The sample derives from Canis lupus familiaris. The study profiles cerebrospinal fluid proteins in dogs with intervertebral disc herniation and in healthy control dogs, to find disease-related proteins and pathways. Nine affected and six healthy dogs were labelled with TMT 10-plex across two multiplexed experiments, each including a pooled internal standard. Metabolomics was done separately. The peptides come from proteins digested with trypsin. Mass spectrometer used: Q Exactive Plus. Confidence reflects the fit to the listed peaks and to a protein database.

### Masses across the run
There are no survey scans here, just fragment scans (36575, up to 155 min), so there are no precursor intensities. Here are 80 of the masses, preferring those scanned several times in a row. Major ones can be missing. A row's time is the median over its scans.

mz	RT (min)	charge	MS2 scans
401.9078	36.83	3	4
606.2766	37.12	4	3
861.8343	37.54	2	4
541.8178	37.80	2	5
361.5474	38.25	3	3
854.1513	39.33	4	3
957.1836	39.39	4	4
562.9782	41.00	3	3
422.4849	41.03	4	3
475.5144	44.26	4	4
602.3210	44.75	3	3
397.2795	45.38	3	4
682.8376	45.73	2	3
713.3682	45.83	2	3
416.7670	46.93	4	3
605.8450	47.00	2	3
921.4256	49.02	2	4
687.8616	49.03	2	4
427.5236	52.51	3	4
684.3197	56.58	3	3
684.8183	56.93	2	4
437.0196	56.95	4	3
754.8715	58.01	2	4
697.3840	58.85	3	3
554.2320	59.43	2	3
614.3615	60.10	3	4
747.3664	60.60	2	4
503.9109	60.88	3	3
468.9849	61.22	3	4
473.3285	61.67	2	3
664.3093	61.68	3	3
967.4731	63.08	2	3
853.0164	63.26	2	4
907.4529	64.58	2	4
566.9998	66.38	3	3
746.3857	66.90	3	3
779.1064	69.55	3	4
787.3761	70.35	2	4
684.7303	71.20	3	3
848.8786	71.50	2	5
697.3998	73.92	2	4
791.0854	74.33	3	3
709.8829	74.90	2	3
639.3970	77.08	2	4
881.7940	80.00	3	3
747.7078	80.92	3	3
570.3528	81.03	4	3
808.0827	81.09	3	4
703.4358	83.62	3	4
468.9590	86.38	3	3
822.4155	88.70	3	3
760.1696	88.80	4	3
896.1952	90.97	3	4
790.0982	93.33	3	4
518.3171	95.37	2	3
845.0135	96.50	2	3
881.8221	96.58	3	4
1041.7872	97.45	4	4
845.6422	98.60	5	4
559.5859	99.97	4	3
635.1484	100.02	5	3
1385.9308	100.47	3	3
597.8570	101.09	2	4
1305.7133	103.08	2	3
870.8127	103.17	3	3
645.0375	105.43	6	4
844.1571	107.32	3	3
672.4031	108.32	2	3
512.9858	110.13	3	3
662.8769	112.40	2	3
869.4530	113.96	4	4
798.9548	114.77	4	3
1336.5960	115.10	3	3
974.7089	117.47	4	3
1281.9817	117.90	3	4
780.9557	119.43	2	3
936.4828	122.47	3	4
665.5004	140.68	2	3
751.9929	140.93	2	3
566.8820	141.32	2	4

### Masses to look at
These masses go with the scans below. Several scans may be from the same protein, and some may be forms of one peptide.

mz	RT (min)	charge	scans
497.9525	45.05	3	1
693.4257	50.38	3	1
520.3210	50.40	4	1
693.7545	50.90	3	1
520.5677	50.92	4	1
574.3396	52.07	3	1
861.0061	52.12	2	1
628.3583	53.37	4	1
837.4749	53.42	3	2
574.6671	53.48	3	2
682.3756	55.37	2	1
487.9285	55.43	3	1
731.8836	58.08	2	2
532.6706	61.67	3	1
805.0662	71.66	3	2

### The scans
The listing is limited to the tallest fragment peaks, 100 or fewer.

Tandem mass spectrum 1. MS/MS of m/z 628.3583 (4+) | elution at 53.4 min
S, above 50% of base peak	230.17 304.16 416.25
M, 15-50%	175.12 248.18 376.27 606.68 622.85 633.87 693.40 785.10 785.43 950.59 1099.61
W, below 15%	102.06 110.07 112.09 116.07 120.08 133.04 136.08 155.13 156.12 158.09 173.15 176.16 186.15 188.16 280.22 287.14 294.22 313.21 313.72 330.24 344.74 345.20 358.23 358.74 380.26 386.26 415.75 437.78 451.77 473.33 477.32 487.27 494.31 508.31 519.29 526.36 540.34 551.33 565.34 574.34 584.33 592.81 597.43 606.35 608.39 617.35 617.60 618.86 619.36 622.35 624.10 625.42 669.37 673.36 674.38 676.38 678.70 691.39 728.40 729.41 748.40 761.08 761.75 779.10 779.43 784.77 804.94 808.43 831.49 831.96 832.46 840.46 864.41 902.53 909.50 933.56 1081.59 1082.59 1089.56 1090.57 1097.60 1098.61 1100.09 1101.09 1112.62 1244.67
Candidates:
- [TMT6plex]-K[TMT6plex]EDALNDTK[TMT6plex]DSETK[TMT6plex], probability 0.99
From: Clusterin (CLU, P25473)
Annotated peaks:
102.06 → imm E
230.17 → intact tag
294.22 → b1 2+
358.74 → b2 2+
376.27 → y1
416.25 → b3 2+
451.77 → b4 2+
477.32 → y2
508.31 → b5 2+
565.34 → b6 2+
574.34 → y6-H2O 2+
606.35 → y3
606.68 → b10 3+
622.85 → b7 2+
624.10 → p-NH3 4+
633.87 → y7 2+
673.36 → b8 2+
676.38 → y4-NH3
678.70 → b12 3+
691.39 → y8 2+
693.40 → y4
748.40 → y9 2+
804.94 → y10 2+
808.43 → y5
831.49 → b3
831.96 → y11-NH3 2+
832.46 → y11-NH3 2+ isotope
840.46 → y11 2+
902.53 → b4
1112.62 → b6-NH3
1244.67 → b7

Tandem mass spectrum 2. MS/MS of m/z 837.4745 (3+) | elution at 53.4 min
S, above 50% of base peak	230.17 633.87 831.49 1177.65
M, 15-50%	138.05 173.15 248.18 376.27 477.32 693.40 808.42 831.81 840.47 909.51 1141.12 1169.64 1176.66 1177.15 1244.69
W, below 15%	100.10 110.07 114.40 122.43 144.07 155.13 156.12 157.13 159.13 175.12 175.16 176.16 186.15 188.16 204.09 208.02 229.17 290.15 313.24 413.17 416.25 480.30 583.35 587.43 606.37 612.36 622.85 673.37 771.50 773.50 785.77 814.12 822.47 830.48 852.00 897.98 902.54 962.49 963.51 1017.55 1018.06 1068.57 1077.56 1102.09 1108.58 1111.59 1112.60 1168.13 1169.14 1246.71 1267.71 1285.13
The same neutral mass as scan 1, at another charge and at about the same time. Recurring here: scan 1's b8 2+, y1, y2, y3, y4, y5, y7 2+ and y11 2+.
Candidates:
- [TMT6plex]-K[TMT6plex]EDALNDTK[TMT6plex]DSETK[TMT6plex], probability 0.99
From: Clusterin (CLU, P25473)
Annotated peaks:
230.17 → intact tag
376.27 → y1
416.25 → b3 2+
477.32 → y2
583.35 → y6 2+
587.43 → b1
606.37 → y3
622.85 → b7 2+
633.87 → y7 2+
673.37 → b8 2+
693.40 → y4
808.42 → y5
831.49 → b3
831.81 → p-NH3 3+
840.47 → y11 2+
852.00 → b9 2+
897.98 → y12 2+
902.54 → b4
909.51 → b10 2+
962.49 → y13 2+
1017.55 → b12 2+
1244.69 → b7

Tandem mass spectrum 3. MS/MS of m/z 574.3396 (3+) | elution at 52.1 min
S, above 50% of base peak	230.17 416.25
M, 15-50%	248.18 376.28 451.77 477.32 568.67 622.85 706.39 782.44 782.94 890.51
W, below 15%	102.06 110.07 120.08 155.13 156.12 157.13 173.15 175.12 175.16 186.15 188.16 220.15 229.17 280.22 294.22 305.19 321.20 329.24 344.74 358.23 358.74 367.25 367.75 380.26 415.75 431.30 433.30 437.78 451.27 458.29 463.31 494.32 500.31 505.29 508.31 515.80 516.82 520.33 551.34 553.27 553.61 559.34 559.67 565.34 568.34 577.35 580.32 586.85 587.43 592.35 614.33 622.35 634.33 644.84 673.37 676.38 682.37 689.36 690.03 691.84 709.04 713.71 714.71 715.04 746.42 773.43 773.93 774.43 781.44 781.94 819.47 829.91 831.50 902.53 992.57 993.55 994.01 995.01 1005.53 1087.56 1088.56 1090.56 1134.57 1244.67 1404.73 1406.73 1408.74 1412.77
Against scan 2, the neutral mass is about 789.40 Da lighter. Shared peaks include scan 2's b1, b3, b3 2+, b4, b7 2+, b8 2+, y1 and y2.
Candidates:
- [TMT6plex]-K[TMT6plex]EDALNDTK[TMT6plex], probability 0.99
From: Clusterin (CLU, P25473)
Annotated peaks:
102.06 → imm E
230.17 → intact tag
294.22 → b1 2+
358.74 → b2 2+
376.28 → y1
416.25 → b3 2+
451.77 → b4 2+
477.32 → y2
508.31 → b5 2+
565.34 → b6 2+
568.34 → p-H2O 3+
568.67 → p-NH3 3+
587.43 → b1
592.35 → y3
614.33 → b7-NH3 2+
622.85 → b7 2+
673.37 → b8 2+
689.36 → y4-NH3
706.39 → y4
819.47 → y5
831.50 → b3
890.51 → y6
902.53 → b4

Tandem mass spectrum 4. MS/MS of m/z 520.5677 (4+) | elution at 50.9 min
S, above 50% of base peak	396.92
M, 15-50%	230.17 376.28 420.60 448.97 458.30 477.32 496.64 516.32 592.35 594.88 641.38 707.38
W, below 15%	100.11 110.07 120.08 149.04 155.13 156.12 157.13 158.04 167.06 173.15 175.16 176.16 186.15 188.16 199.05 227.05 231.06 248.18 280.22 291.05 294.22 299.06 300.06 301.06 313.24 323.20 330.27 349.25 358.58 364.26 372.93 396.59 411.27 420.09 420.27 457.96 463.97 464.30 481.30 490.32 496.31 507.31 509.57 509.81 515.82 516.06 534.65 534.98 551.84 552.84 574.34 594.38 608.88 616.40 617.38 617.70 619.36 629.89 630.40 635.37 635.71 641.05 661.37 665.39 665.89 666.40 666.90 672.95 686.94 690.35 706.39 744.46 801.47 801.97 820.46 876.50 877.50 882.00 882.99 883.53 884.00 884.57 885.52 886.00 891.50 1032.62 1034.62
Against scan 3, this peptide measures about 358.24 Da heavier. The peaks in common include scan 3's b1 2+, y1, y2 and y3. Shifted by that mass, divided by the ion's charge: that scan's b6 2+ to 744.46 (b7 2+ here), b7 2+ to 801.97 (b8 2+ here).
Candidates:
- [TMT6plex]-K[TMT6plex]K[TMT6plex]EDALN[Deamidated]DTK[TMT6plex], probability 0.99
From: Clusterin (CLU, P25473)
Annotated peaks:
230.17 → intact tag
231.06 → int N[Deamidated]D
294.22 → b1 2+
358.58 → b3 3+
376.28 → y1
396.92 → b4 3+
420.60 → b5 3+
458.30 → b6 3+
477.32 → y2
496.64 → b7 3+
516.06 → p-H2O 4+
516.32 → p-H2O 4+ isotope
534.98 → b8 3+
574.34 → y3-H2O
592.35 → y3
594.88 → b4 2+
630.40 → b5 2+
686.94 → b6 2+
690.35 → y4-NH3
707.38 → y4
744.46 → b7 2+
801.97 → b8 2+
820.46 → y5
891.50 → y6

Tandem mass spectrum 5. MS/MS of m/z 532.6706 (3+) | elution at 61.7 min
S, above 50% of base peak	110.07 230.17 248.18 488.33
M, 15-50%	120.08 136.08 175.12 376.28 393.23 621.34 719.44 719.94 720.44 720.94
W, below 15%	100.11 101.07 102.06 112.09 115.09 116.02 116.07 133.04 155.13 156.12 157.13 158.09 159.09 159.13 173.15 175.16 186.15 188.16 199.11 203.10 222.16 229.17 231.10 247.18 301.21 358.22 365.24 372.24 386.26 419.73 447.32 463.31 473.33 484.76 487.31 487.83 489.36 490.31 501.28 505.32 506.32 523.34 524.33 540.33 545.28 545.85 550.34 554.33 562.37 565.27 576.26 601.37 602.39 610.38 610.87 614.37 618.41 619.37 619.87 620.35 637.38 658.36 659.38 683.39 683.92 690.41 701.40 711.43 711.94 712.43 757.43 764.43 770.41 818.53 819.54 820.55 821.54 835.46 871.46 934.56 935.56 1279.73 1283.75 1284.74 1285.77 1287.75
Candidates:
- [TMT6plex]-YIN[Deamidated]K[TMT6plex]EIK[TMT6plex], probability 0.99
From: Clusterin (CLU, P25473)
Annotated peaks:
102.06 → imm E
136.08 → imm Y
230.17 → intact tag
365.24 → a1
376.28 → y1
393.23 → b1
488.33 → y4 2+
489.36 → y2
506.32 → b2
545.85 → y5 2+
554.33 → b5 2+
602.39 → y6 2+
610.87 → b6 2+
618.41 → y3
621.34 → b3

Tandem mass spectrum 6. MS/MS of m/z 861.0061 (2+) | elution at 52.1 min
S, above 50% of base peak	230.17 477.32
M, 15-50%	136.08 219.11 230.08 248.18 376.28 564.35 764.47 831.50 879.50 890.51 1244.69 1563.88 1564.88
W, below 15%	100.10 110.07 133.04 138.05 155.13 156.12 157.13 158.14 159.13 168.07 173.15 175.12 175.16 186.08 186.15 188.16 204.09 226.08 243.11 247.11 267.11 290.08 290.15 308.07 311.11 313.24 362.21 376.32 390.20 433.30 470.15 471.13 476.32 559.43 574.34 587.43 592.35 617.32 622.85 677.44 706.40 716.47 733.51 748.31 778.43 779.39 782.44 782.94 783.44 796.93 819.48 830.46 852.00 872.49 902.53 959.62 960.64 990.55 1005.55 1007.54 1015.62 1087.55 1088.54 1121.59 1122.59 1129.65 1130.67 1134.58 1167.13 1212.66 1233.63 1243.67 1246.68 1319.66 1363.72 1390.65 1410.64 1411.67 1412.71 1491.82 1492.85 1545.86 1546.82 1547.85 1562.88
The same neutral mass as scan 3, at another charge and at about the same time. The peaks in common include scan 3's b4, b7 2+, y1, y2, y3, y4, y5 and y6.
Candidates:
- [TMT6plex]-K[TMT6plex]EDALNDTK[TMT6plex], probability 0.99
From: Clusterin (CLU, P25473)
Annotated peaks:
230.17 → intact tag
376.28 → y1
477.32 → y2
559.43 → a1
574.34 → y3-H2O
587.43 → b1
592.35 → y3
622.85 → b7 2+
706.40 → y4
716.47 → b2
819.48 → y5
831.50 → b3
852.00 → p-H2O 2+
890.51 → y6
902.53 → b4
1005.55 → y7
1015.62 → b5
1134.58 → y8
1244.69 → b7

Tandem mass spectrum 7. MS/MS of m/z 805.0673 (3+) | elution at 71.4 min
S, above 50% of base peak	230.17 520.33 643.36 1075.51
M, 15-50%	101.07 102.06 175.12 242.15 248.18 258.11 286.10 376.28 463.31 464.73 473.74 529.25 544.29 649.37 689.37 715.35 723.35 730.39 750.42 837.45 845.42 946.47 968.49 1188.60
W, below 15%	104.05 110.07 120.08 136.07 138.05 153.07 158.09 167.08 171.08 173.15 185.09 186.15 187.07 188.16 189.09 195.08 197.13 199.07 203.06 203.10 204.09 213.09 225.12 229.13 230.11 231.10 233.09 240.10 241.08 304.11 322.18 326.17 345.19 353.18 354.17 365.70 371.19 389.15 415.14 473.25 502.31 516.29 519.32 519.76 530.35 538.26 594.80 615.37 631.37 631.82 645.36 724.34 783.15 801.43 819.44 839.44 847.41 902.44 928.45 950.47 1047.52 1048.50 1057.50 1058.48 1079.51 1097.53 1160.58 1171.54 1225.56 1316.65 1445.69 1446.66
Candidates:
- [TMT6plex]-DQAVSDTELQEMSTEGSK[TMT6plex], probability 0.99
From: Clusterin (CLU, P25473)
Annotated peaks:
101.07 → imm Q
102.06 → imm E
104.05 → imm M
171.08 → int ST-H2O
187.07 → int EG
189.09 → int ST
203.06 → int SD
203.10 → int TE-CO
213.09 → int TE-H2O
230.11 → int QE-CO
230.17 → intact tag
231.10 → int TE
240.10 → int QE-H2O
242.15 → int LQ
258.11 → int QE
286.10 → int SDT-H2O
304.11 → int SDT
353.18 → int ELQ-H2O
371.19 → int ELQ
376.28 → y1
389.15 → int QEM
463.31 → y2
473.25 → b2
502.31 → y3-H2O
516.29 → a3
520.33 → y3
544.29 → b3
615.37 → a4
631.37 → y4-H2O
643.36 → b4
649.37 → y4
730.39 → b5
750.42 → y5
819.44 → y6-H2O
837.45 → y6
845.42 → b6
928.45 → b7-H2O
946.47 → b7
950.47 → y7-H2O
968.49 → y7
1047.52 → a8
1057.50 → b8-H2O
1058.48 → b8-NH3
1075.51 → b8
1097.53 → y8
1188.60 → b9
1316.65 → b10
1445.69 → b11

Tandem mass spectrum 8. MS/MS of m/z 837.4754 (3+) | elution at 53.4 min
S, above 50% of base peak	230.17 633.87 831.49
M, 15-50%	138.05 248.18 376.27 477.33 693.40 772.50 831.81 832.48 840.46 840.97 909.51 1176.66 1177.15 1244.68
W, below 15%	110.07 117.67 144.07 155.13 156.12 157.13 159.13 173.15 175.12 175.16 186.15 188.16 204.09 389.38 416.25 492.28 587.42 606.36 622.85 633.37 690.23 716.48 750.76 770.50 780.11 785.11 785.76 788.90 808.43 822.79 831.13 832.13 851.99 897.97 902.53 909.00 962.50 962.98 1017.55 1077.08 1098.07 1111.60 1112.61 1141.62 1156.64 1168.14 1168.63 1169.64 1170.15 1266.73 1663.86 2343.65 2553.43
Same neutral mass as scan 1, at another charge and at about the same time. The peaks in common include scan 1's b7 2+, y1, y2, y3, y4, y5, y7 2+ and y11 2+.
Candidates:
- [TMT6plex]-K[TMT6plex]EDALNDTK[TMT6plex]DSETK[TMT6plex], probability 0.99
From: Clusterin (CLU, P25473)
Annotated peaks:
230.17 → intact tag
376.27 → y1
416.25 → b3 2+
477.33 → y2
587.42 → b1
606.36 → y3
622.85 → b7 2+
633.87 → y7 2+
693.40 → y4
716.48 → b2
808.43 → y5
831.49 → b3
831.81 → p-NH3 3+
840.46 → y11 2+
840.97 → y11 2+ isotope
851.99 → b9 2+
897.97 → y12 2+
902.53 → b4
909.51 → b10 2+
962.50 → y13 2+
1017.55 → b12 2+
1244.68 → b7
1266.73 → y7

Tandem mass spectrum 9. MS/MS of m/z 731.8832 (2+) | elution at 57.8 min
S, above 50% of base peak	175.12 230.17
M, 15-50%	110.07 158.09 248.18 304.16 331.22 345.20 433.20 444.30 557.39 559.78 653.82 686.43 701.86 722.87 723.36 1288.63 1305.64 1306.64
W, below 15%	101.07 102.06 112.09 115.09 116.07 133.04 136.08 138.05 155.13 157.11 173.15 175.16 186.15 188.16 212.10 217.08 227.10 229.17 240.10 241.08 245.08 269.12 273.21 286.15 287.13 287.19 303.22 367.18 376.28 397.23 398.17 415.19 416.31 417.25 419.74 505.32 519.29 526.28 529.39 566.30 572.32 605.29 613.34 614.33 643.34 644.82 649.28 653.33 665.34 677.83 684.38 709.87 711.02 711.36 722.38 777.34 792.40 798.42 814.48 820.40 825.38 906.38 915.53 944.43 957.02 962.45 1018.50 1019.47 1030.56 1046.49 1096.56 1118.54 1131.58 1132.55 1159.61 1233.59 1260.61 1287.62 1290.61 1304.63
Candidates:
- [TMT6plex]-TLIEQTN[Deamidated]EER, probability 0.99
From: Clusterin (CLU, P25473)
Annotated peaks:
101.07 → imm Q
102.06 → imm E
112.09 → imm R-NH3
157.11 → y1-H2O
158.09 → y1-NH3
175.12 → y1
217.08 → int TN[Deamidated]
230.17 → intact tag
245.08 → int N[Deamidated]E
286.15 → y2-H2O
287.13 → y2-NH3
303.22 → a1
304.16 → y2
331.22 → b1
415.19 → y3-H2O
416.31 → a2
433.20 → y3
444.30 → b2
529.39 → a3
557.39 → b3
649.28 → y5
686.43 → b4
723.36 → p-NH3 2+
777.34 → y6
814.48 → b5
906.38 → y7
915.53 → b6
1019.47 → y8
1030.56 → b7
1132.55 → y9
1159.61 → b8
1288.63 → b9

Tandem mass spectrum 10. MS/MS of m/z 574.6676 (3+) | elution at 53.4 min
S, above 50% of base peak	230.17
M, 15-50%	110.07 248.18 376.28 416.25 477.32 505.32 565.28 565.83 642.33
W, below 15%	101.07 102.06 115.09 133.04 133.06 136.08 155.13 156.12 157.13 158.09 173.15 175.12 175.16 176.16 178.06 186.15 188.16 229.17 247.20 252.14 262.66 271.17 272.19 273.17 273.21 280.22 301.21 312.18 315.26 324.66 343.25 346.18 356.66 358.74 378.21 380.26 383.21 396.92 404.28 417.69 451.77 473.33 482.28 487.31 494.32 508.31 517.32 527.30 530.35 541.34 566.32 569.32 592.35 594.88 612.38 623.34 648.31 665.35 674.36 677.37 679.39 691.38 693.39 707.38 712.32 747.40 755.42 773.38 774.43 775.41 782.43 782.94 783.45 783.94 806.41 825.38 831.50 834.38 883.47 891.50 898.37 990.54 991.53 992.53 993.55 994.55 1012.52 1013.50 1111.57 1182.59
Compared with scan 6, the neutral mass is about 0.98 Da heavier. Recurring here: scan 6's b3, y1, y2 and y3. Moved by the same mass, divided by the ion's charge: that scan's b7 2+ to 623.34, y4 to 707.38, y6 to 891.50.
Candidates:
- [TMT6plex]-K[TMT6plex]EDALN[Deamidated]DTK[TMT6plex], probability 0.99
From: Clusterin (CLU, P25473)
Annotated peaks:
102.06 → imm E
230.17 → intact tag
358.74 → b2 2+
376.28 → y1
416.25 → b3 2+
451.77 → b4 2+
477.32 → y2
508.31 → b5 2+
565.83 → b6 2+
592.35 → y3
623.34 → b7 2+
665.35 → b8-NH3 2+
707.38 → y4
831.50 → b3
891.50 → y6

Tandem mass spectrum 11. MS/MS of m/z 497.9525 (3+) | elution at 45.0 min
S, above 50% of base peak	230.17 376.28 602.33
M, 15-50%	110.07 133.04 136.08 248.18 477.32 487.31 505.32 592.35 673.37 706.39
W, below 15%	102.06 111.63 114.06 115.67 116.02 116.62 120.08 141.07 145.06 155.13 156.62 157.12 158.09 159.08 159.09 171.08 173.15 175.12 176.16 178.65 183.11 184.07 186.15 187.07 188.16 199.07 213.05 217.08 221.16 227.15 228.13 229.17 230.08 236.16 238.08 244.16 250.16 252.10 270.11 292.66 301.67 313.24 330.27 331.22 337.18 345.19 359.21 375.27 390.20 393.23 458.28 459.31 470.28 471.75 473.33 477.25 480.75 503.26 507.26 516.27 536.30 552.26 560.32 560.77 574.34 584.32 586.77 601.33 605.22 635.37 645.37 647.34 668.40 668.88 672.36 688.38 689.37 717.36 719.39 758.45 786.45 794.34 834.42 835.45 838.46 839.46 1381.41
Compared with scan 3, this peptide measures about 229.16 Da lighter. The peaks in common include scan 3's y1, y2, y3 and y4. Moved by the same mass, divided by the ion's charge: that scan's b2 2+ to 244.16, b3 to 602.33, b3 2+ to 301.67, b4 to 673.37.
Candidates:
- K[TMT6plex]EDALNDTK[TMT6plex], probability 0.85
- [TMT6plex]-KEDALNDTK[TMT6plex], probability 0.10
The peaks do not settle the modification site.
From: Clusterin (CLU, P25473)
Annotated peaks for the leading candidate:
102.06 → imm E
159.08 → int DA-CO
187.07 → int DA
199.07 → int DT-H2O
217.08 → int DT
228.13 → int LN
230.08 → int ND
230.17 → intact tag
244.16 → b2 2+
292.66 → b3-H2O 2+
301.67 → b3 2+
330.27 → a1
345.19 → y4-NH3 2+
376.28 → y1
459.31 → a2
470.28 → b2-NH3
477.32 → y2
487.31 → b2
574.34 → a3
584.32 → b3-H2O
592.35 → y3
602.33 → b3
673.37 → b4
688.38 → y4-H2O
689.37 → y4-NH3
706.39 → y4
786.45 → b5

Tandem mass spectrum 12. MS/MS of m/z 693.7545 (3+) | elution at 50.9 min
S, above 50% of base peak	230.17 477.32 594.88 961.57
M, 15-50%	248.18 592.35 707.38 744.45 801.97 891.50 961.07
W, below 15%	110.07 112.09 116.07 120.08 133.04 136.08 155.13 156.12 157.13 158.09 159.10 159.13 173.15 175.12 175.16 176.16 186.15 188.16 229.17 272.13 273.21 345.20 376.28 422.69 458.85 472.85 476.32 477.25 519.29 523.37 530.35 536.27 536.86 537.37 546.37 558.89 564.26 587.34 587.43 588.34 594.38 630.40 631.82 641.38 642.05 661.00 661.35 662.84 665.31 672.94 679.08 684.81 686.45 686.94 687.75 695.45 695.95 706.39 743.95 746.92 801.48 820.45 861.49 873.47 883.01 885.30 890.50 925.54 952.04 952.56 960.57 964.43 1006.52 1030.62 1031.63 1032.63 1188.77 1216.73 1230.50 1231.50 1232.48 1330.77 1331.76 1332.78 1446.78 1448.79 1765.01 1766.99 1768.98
Same neutral mass as scan 4, in a different charge state and at about the same time. Shared peaks include scan 4's b7 2+, b8 2+, y1, y2, y3, y4, y5 and y6.
Candidates:
- [TMT6plex]-K[TMT6plex]K[TMT6plex]EDALN[Deamidated]DTK[TMT6plex], probability 0.99
From: Clusterin (CLU, P25473)
Annotated peaks:
230.17 → intact tag
376.28 → y1
472.85 → b2 2+
477.32 → y2
537.37 → b3 2+
587.43 → b1
592.35 → y3
594.88 → b4 2+
630.40 → b5 2+
686.94 → b6 2+
687.75 → p-H2O 3+
707.38 → y4
744.45 → b7 2+
746.92 → y9 2+
801.97 → b8 2+
820.45 → y5
891.50 → y6
1006.52 → y7

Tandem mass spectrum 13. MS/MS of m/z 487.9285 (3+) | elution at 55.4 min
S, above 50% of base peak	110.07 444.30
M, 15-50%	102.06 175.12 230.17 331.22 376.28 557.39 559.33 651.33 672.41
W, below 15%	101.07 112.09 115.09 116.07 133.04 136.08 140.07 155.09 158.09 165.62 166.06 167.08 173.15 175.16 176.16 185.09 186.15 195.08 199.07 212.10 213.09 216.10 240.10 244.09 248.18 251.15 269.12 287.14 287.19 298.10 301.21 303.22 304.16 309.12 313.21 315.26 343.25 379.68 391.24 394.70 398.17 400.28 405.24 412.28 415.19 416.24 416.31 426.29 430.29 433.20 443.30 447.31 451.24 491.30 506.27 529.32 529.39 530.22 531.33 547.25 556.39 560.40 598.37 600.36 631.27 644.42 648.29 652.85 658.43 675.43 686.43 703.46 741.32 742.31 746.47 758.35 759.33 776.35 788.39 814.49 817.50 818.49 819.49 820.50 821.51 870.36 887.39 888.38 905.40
Against scan 9, this peptide measures about 0.99 Da lighter. Shared peaks include scan 9's b1, b2, b3, b4, b5, y1, y2 and y3. Moved by the same mass: scan 9's y5 to 648.29, y6 to 776.35, y7 to 905.40.
Candidates:
- [TMT6plex]-TLIEQTNEER, probability 0.99
From: Clusterin (CLU, P25473)
Annotated peaks:
101.07 → imm Q
102.06 → imm E
112.09 → imm R-NH3
158.09 → y1-NH3
175.12 → y1
230.17 → intact tag
287.14 → y2-NH3
303.22 → a1
304.16 → y2
331.22 → b1
379.68 → y6-H2O 2+
415.19 → y3-H2O
416.31 → a2
426.29 → b2-H2O
433.20 → y3
444.30 → b2
529.39 → a3
530.22 → y4-NH3
547.25 → y4
557.39 → b3
631.27 → y5-NH3
648.29 → y5
658.43 → a4
686.43 → b4
758.35 → y6-H2O
759.33 → y6-NH3
776.35 → y6
814.49 → b5
887.39 → y7-H2O
888.38 → y7-NH3
905.40 → y7
Likely interfering peptide: [TMT6plex]-LSELHC[Carbamidomethyl]DK[TMT6plex] (3+), giving y1 376.28, b2 430.29, y2 491.30, b3 559.33, y3 651.33, b4 672.41, y4 788.39

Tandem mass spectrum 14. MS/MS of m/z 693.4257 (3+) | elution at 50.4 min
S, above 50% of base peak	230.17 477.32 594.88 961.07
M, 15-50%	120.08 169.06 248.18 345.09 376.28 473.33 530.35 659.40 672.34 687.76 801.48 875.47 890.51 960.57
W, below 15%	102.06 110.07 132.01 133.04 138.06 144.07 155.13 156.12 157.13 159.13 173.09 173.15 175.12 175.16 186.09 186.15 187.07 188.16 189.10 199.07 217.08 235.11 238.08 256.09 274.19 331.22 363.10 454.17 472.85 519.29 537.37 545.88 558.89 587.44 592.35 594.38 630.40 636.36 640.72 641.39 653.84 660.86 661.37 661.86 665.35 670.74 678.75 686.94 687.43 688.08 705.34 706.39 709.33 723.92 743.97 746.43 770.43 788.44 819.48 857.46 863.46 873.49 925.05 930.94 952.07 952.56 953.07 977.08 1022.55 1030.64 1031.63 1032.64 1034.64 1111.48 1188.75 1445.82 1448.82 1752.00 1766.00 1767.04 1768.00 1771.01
Relative to scan 12, this peptide measures about 0.99 Da lighter. The peaks in common include scan 12's b2 2+, b3 2+, b4 2+, b5 2+, b6 2+, y1, y2 and y3. Shifted by that mass, divided by the ion's charge: scan 12's b7 2+ to 743.97, b8 2+ to 801.48, y4 to 706.39, y5 to 819.48, y6 to 890.51.
Candidates:
- [TMT6plex]-K[TMT6plex]K[TMT6plex]EDALNDTK[TMT6plex], probability 0.99
From: Clusterin (CLU, P25473)
Annotated peaks:
102.06 → imm E
230.17 → intact tag
376.28 → y1
472.85 → b2 2+
477.32 → y2
537.37 → b3 2+
587.44 → b1
592.35 → y3
594.88 → b4 2+
630.40 → b5 2+
686.94 → b6 2+
687.43 → p-H2O 3+
687.76 → p-NH3 3+
706.39 → y4
743.97 → b7 2+
746.43 → y9 2+
801.48 → b8 2+
819.48 → y5
873.49 → y6-NH3
890.51 → y6
1188.75 → b4

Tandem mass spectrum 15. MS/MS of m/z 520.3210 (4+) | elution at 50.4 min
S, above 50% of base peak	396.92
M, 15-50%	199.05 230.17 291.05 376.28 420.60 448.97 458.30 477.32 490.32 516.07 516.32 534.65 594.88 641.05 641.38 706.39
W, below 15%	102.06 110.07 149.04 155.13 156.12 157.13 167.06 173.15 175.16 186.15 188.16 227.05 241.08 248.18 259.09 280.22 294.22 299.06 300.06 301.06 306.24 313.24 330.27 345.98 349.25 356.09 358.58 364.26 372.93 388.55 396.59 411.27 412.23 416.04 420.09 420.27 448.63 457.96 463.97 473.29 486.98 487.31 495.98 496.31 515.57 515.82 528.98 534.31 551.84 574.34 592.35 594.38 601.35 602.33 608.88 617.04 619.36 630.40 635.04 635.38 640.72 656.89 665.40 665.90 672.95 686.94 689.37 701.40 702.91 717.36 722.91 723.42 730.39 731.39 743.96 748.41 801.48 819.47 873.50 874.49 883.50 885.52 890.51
The same neutral mass as scan 14, at another charge and at about the same time. Recurring here: that scan's b7 2+, b8 2+, y1, y2, y3, y4, y5 and y6.
Candidates:
- [TMT6plex]-K[TMT6plex]K[TMT6plex]EDALNDTK[TMT6plex], probability 0.99
From: Clusterin (CLU, P25473)
Annotated peaks:
102.06 → imm E
230.17 → intact tag
294.22 → b1 2+
358.58 → b3 3+
376.28 → y1
396.92 → b4 3+
420.60 → b5 3+
458.30 → b6 3+
477.32 → y2
496.31 → b7 3+
515.82 → p-H2O 4+
516.07 → p-NH3 4+
516.32 → p-NH3 4+ isotope
534.65 → b8 3+
574.34 → y3-H2O
592.35 → y3
594.88 → b4 2+
602.33 → int K[TMT6plex]ED
630.40 → b5 2+
686.94 → b6 2+
689.37 → y4-NH3
706.39 → y4
743.96 → b7 2+
801.48 → b8 2+
819.47 → y5
873.50 → y6-NH3
890.51 → y6

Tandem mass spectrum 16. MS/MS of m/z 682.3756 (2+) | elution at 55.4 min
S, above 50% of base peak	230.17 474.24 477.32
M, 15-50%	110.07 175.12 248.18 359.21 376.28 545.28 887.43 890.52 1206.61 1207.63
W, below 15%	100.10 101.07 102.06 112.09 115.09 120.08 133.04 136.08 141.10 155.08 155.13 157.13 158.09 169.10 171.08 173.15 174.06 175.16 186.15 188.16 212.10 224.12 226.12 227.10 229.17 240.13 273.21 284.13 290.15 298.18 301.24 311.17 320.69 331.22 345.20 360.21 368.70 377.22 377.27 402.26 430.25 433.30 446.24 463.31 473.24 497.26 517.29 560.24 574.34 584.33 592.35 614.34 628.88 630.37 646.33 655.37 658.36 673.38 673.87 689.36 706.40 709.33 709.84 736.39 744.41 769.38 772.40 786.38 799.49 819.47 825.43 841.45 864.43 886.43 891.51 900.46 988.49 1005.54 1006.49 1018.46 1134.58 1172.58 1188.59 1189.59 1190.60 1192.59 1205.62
Against scan 11, the neutral mass is about 128.10 Da lighter. The peaks in common include scan 11's y1, y2, y3 and y4. Moved by the same mass: scan 11's b2 to 359.21 (b1 here), b3 to 474.24 (b2 here), b4 to 545.28 (b3 here), b5 to 658.36 (b4 here).
Candidates:
- [TMT6plex]-EDALNDTK[TMT6plex], probability 0.99
From: Clusterin (CLU, P25473)
Annotated peaks:
102.06 → imm E
230.17 → intact tag
331.22 → a1
359.21 → b1
376.28 → y1
446.24 → a2
474.24 → b2
477.32 → y2
517.29 → a3
545.28 → b3
574.34 → y3-H2O
592.35 → y3
630.37 → a4
658.36 → b4
673.38 → p-H2O 2+
673.87 → p-NH3 2+
689.36 → y4-NH3
706.40 → y4
772.40 → b5
819.47 → y5
887.43 → b6
890.52 → y6
988.49 → b7
1005.54 → y7

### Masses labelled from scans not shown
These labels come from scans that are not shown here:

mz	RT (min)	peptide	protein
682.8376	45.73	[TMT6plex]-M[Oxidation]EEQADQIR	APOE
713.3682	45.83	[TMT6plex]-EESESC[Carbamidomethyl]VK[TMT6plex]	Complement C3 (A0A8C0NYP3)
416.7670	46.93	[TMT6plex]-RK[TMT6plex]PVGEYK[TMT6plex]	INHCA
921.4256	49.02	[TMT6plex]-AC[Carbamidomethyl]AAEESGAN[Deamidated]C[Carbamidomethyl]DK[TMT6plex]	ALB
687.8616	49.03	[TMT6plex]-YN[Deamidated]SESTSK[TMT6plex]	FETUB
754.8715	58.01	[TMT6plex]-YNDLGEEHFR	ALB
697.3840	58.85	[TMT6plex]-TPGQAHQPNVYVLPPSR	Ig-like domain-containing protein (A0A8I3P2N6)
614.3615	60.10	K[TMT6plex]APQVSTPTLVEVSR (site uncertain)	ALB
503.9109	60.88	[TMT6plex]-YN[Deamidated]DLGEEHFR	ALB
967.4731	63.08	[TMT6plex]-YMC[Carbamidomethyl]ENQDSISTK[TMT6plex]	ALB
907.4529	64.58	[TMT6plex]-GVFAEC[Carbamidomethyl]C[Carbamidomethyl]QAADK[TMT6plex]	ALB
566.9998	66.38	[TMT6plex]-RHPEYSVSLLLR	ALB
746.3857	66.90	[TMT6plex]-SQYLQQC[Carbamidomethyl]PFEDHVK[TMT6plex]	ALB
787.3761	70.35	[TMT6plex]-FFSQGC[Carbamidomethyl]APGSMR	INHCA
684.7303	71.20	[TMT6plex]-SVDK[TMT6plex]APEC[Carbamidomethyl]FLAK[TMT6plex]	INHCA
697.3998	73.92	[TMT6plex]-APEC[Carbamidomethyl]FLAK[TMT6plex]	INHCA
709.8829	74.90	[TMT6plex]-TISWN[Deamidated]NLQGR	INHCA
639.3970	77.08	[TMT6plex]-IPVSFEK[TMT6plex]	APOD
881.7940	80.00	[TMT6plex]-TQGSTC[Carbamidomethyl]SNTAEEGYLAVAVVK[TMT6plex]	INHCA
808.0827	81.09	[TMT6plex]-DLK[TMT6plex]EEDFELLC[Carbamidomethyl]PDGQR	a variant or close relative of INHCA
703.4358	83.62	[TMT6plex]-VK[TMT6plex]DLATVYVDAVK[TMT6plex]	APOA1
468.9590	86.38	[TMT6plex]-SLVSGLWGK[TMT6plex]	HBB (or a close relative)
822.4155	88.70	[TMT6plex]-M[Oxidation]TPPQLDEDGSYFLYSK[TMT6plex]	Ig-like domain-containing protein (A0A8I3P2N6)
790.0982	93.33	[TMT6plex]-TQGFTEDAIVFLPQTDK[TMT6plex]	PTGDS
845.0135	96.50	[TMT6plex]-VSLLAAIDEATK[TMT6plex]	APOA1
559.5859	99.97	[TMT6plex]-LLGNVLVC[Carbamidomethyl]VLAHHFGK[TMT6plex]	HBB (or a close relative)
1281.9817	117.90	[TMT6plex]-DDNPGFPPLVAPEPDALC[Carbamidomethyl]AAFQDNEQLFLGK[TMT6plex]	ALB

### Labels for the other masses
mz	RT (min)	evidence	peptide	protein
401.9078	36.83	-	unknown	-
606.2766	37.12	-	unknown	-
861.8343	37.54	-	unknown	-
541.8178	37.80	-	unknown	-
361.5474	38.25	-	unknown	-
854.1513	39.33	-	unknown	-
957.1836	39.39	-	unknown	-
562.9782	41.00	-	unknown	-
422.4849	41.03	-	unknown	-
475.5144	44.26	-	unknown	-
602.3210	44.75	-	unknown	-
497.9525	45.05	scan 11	K[TMT6plex]EDALNDTK[TMT6plex] (site uncertain)	CLU
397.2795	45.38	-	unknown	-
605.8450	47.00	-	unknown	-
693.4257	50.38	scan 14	[TMT6plex]-K[TMT6plex]K[TMT6plex]EDALNDTK[TMT6plex]	CLU
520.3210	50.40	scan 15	[TMT6plex]-K[TMT6plex]K[TMT6plex]EDALNDTK[TMT6plex]	CLU
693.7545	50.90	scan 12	[TMT6plex]-K[TMT6plex]K[TMT6plex]EDALN[Deamidated]DTK[TMT6plex]	CLU
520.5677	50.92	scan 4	[TMT6plex]-K[TMT6plex]K[TMT6plex]EDALN[Deamidated]DTK[TMT6plex]	CLU
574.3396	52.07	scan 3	[TMT6plex]-K[TMT6plex]EDALNDTK[TMT6plex]	CLU
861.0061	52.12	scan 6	[TMT6plex]-K[TMT6plex]EDALNDTK[TMT6plex]	CLU
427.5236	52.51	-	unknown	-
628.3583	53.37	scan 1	[TMT6plex]-K[TMT6plex]EDALNDTK[TMT6plex]DSETK[TMT6plex]	CLU
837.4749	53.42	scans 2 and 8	[TMT6plex]-K[TMT6plex]EDALNDTK[TMT6plex]DSETK[TMT6plex]	CLU
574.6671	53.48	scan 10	[TMT6plex]-K[TMT6plex]EDALN[Deamidated]DTK[TMT6plex]	CLU
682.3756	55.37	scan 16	[TMT6plex]-EDALNDTK[TMT6plex]	CLU
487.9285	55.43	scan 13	[TMT6plex]-TLIEQTNEER	CLU
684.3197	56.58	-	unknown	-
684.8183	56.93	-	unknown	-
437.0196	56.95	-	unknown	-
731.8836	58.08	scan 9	[TMT6plex]-TLIEQTN[Deamidated]EER	CLU
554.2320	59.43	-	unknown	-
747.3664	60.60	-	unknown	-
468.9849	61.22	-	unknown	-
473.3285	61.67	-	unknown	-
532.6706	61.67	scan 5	[TMT6plex]-YIN[Deamidated]K[TMT6plex]EIK[TMT6plex]	CLU
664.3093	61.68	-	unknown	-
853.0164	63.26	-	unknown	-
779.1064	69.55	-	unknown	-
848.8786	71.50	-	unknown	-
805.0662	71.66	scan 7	[TMT6plex]-DQAVSDTELQEMSTEGSK[TMT6plex]	CLU
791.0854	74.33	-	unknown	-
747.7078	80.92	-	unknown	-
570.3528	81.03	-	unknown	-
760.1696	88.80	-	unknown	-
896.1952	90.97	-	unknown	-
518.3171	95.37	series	probably an ethoxylated polymer, one of a series with steps of C2H4O	-
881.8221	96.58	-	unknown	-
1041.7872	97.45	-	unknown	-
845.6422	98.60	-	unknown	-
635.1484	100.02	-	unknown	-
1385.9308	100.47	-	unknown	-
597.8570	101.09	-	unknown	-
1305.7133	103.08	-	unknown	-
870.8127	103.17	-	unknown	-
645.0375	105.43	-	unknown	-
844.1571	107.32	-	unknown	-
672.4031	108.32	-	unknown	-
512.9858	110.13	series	probably an ethoxylated polymer, one of a series with steps of C2H4O	-
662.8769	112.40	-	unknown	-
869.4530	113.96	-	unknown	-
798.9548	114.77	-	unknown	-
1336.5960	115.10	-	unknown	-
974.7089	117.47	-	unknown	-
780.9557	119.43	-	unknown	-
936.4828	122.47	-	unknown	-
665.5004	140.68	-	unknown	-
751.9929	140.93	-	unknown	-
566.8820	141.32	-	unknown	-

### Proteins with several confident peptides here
- Scans 1, 2, 3, 4, 5, 6, 7, 8, 9, 10, 11, 12, 13, 14, 15 and 16: 7 peptides of Clusterin (CLU, P25473). These scans cover residues 23-47, 58-67 and 80-94 of its 445 residues.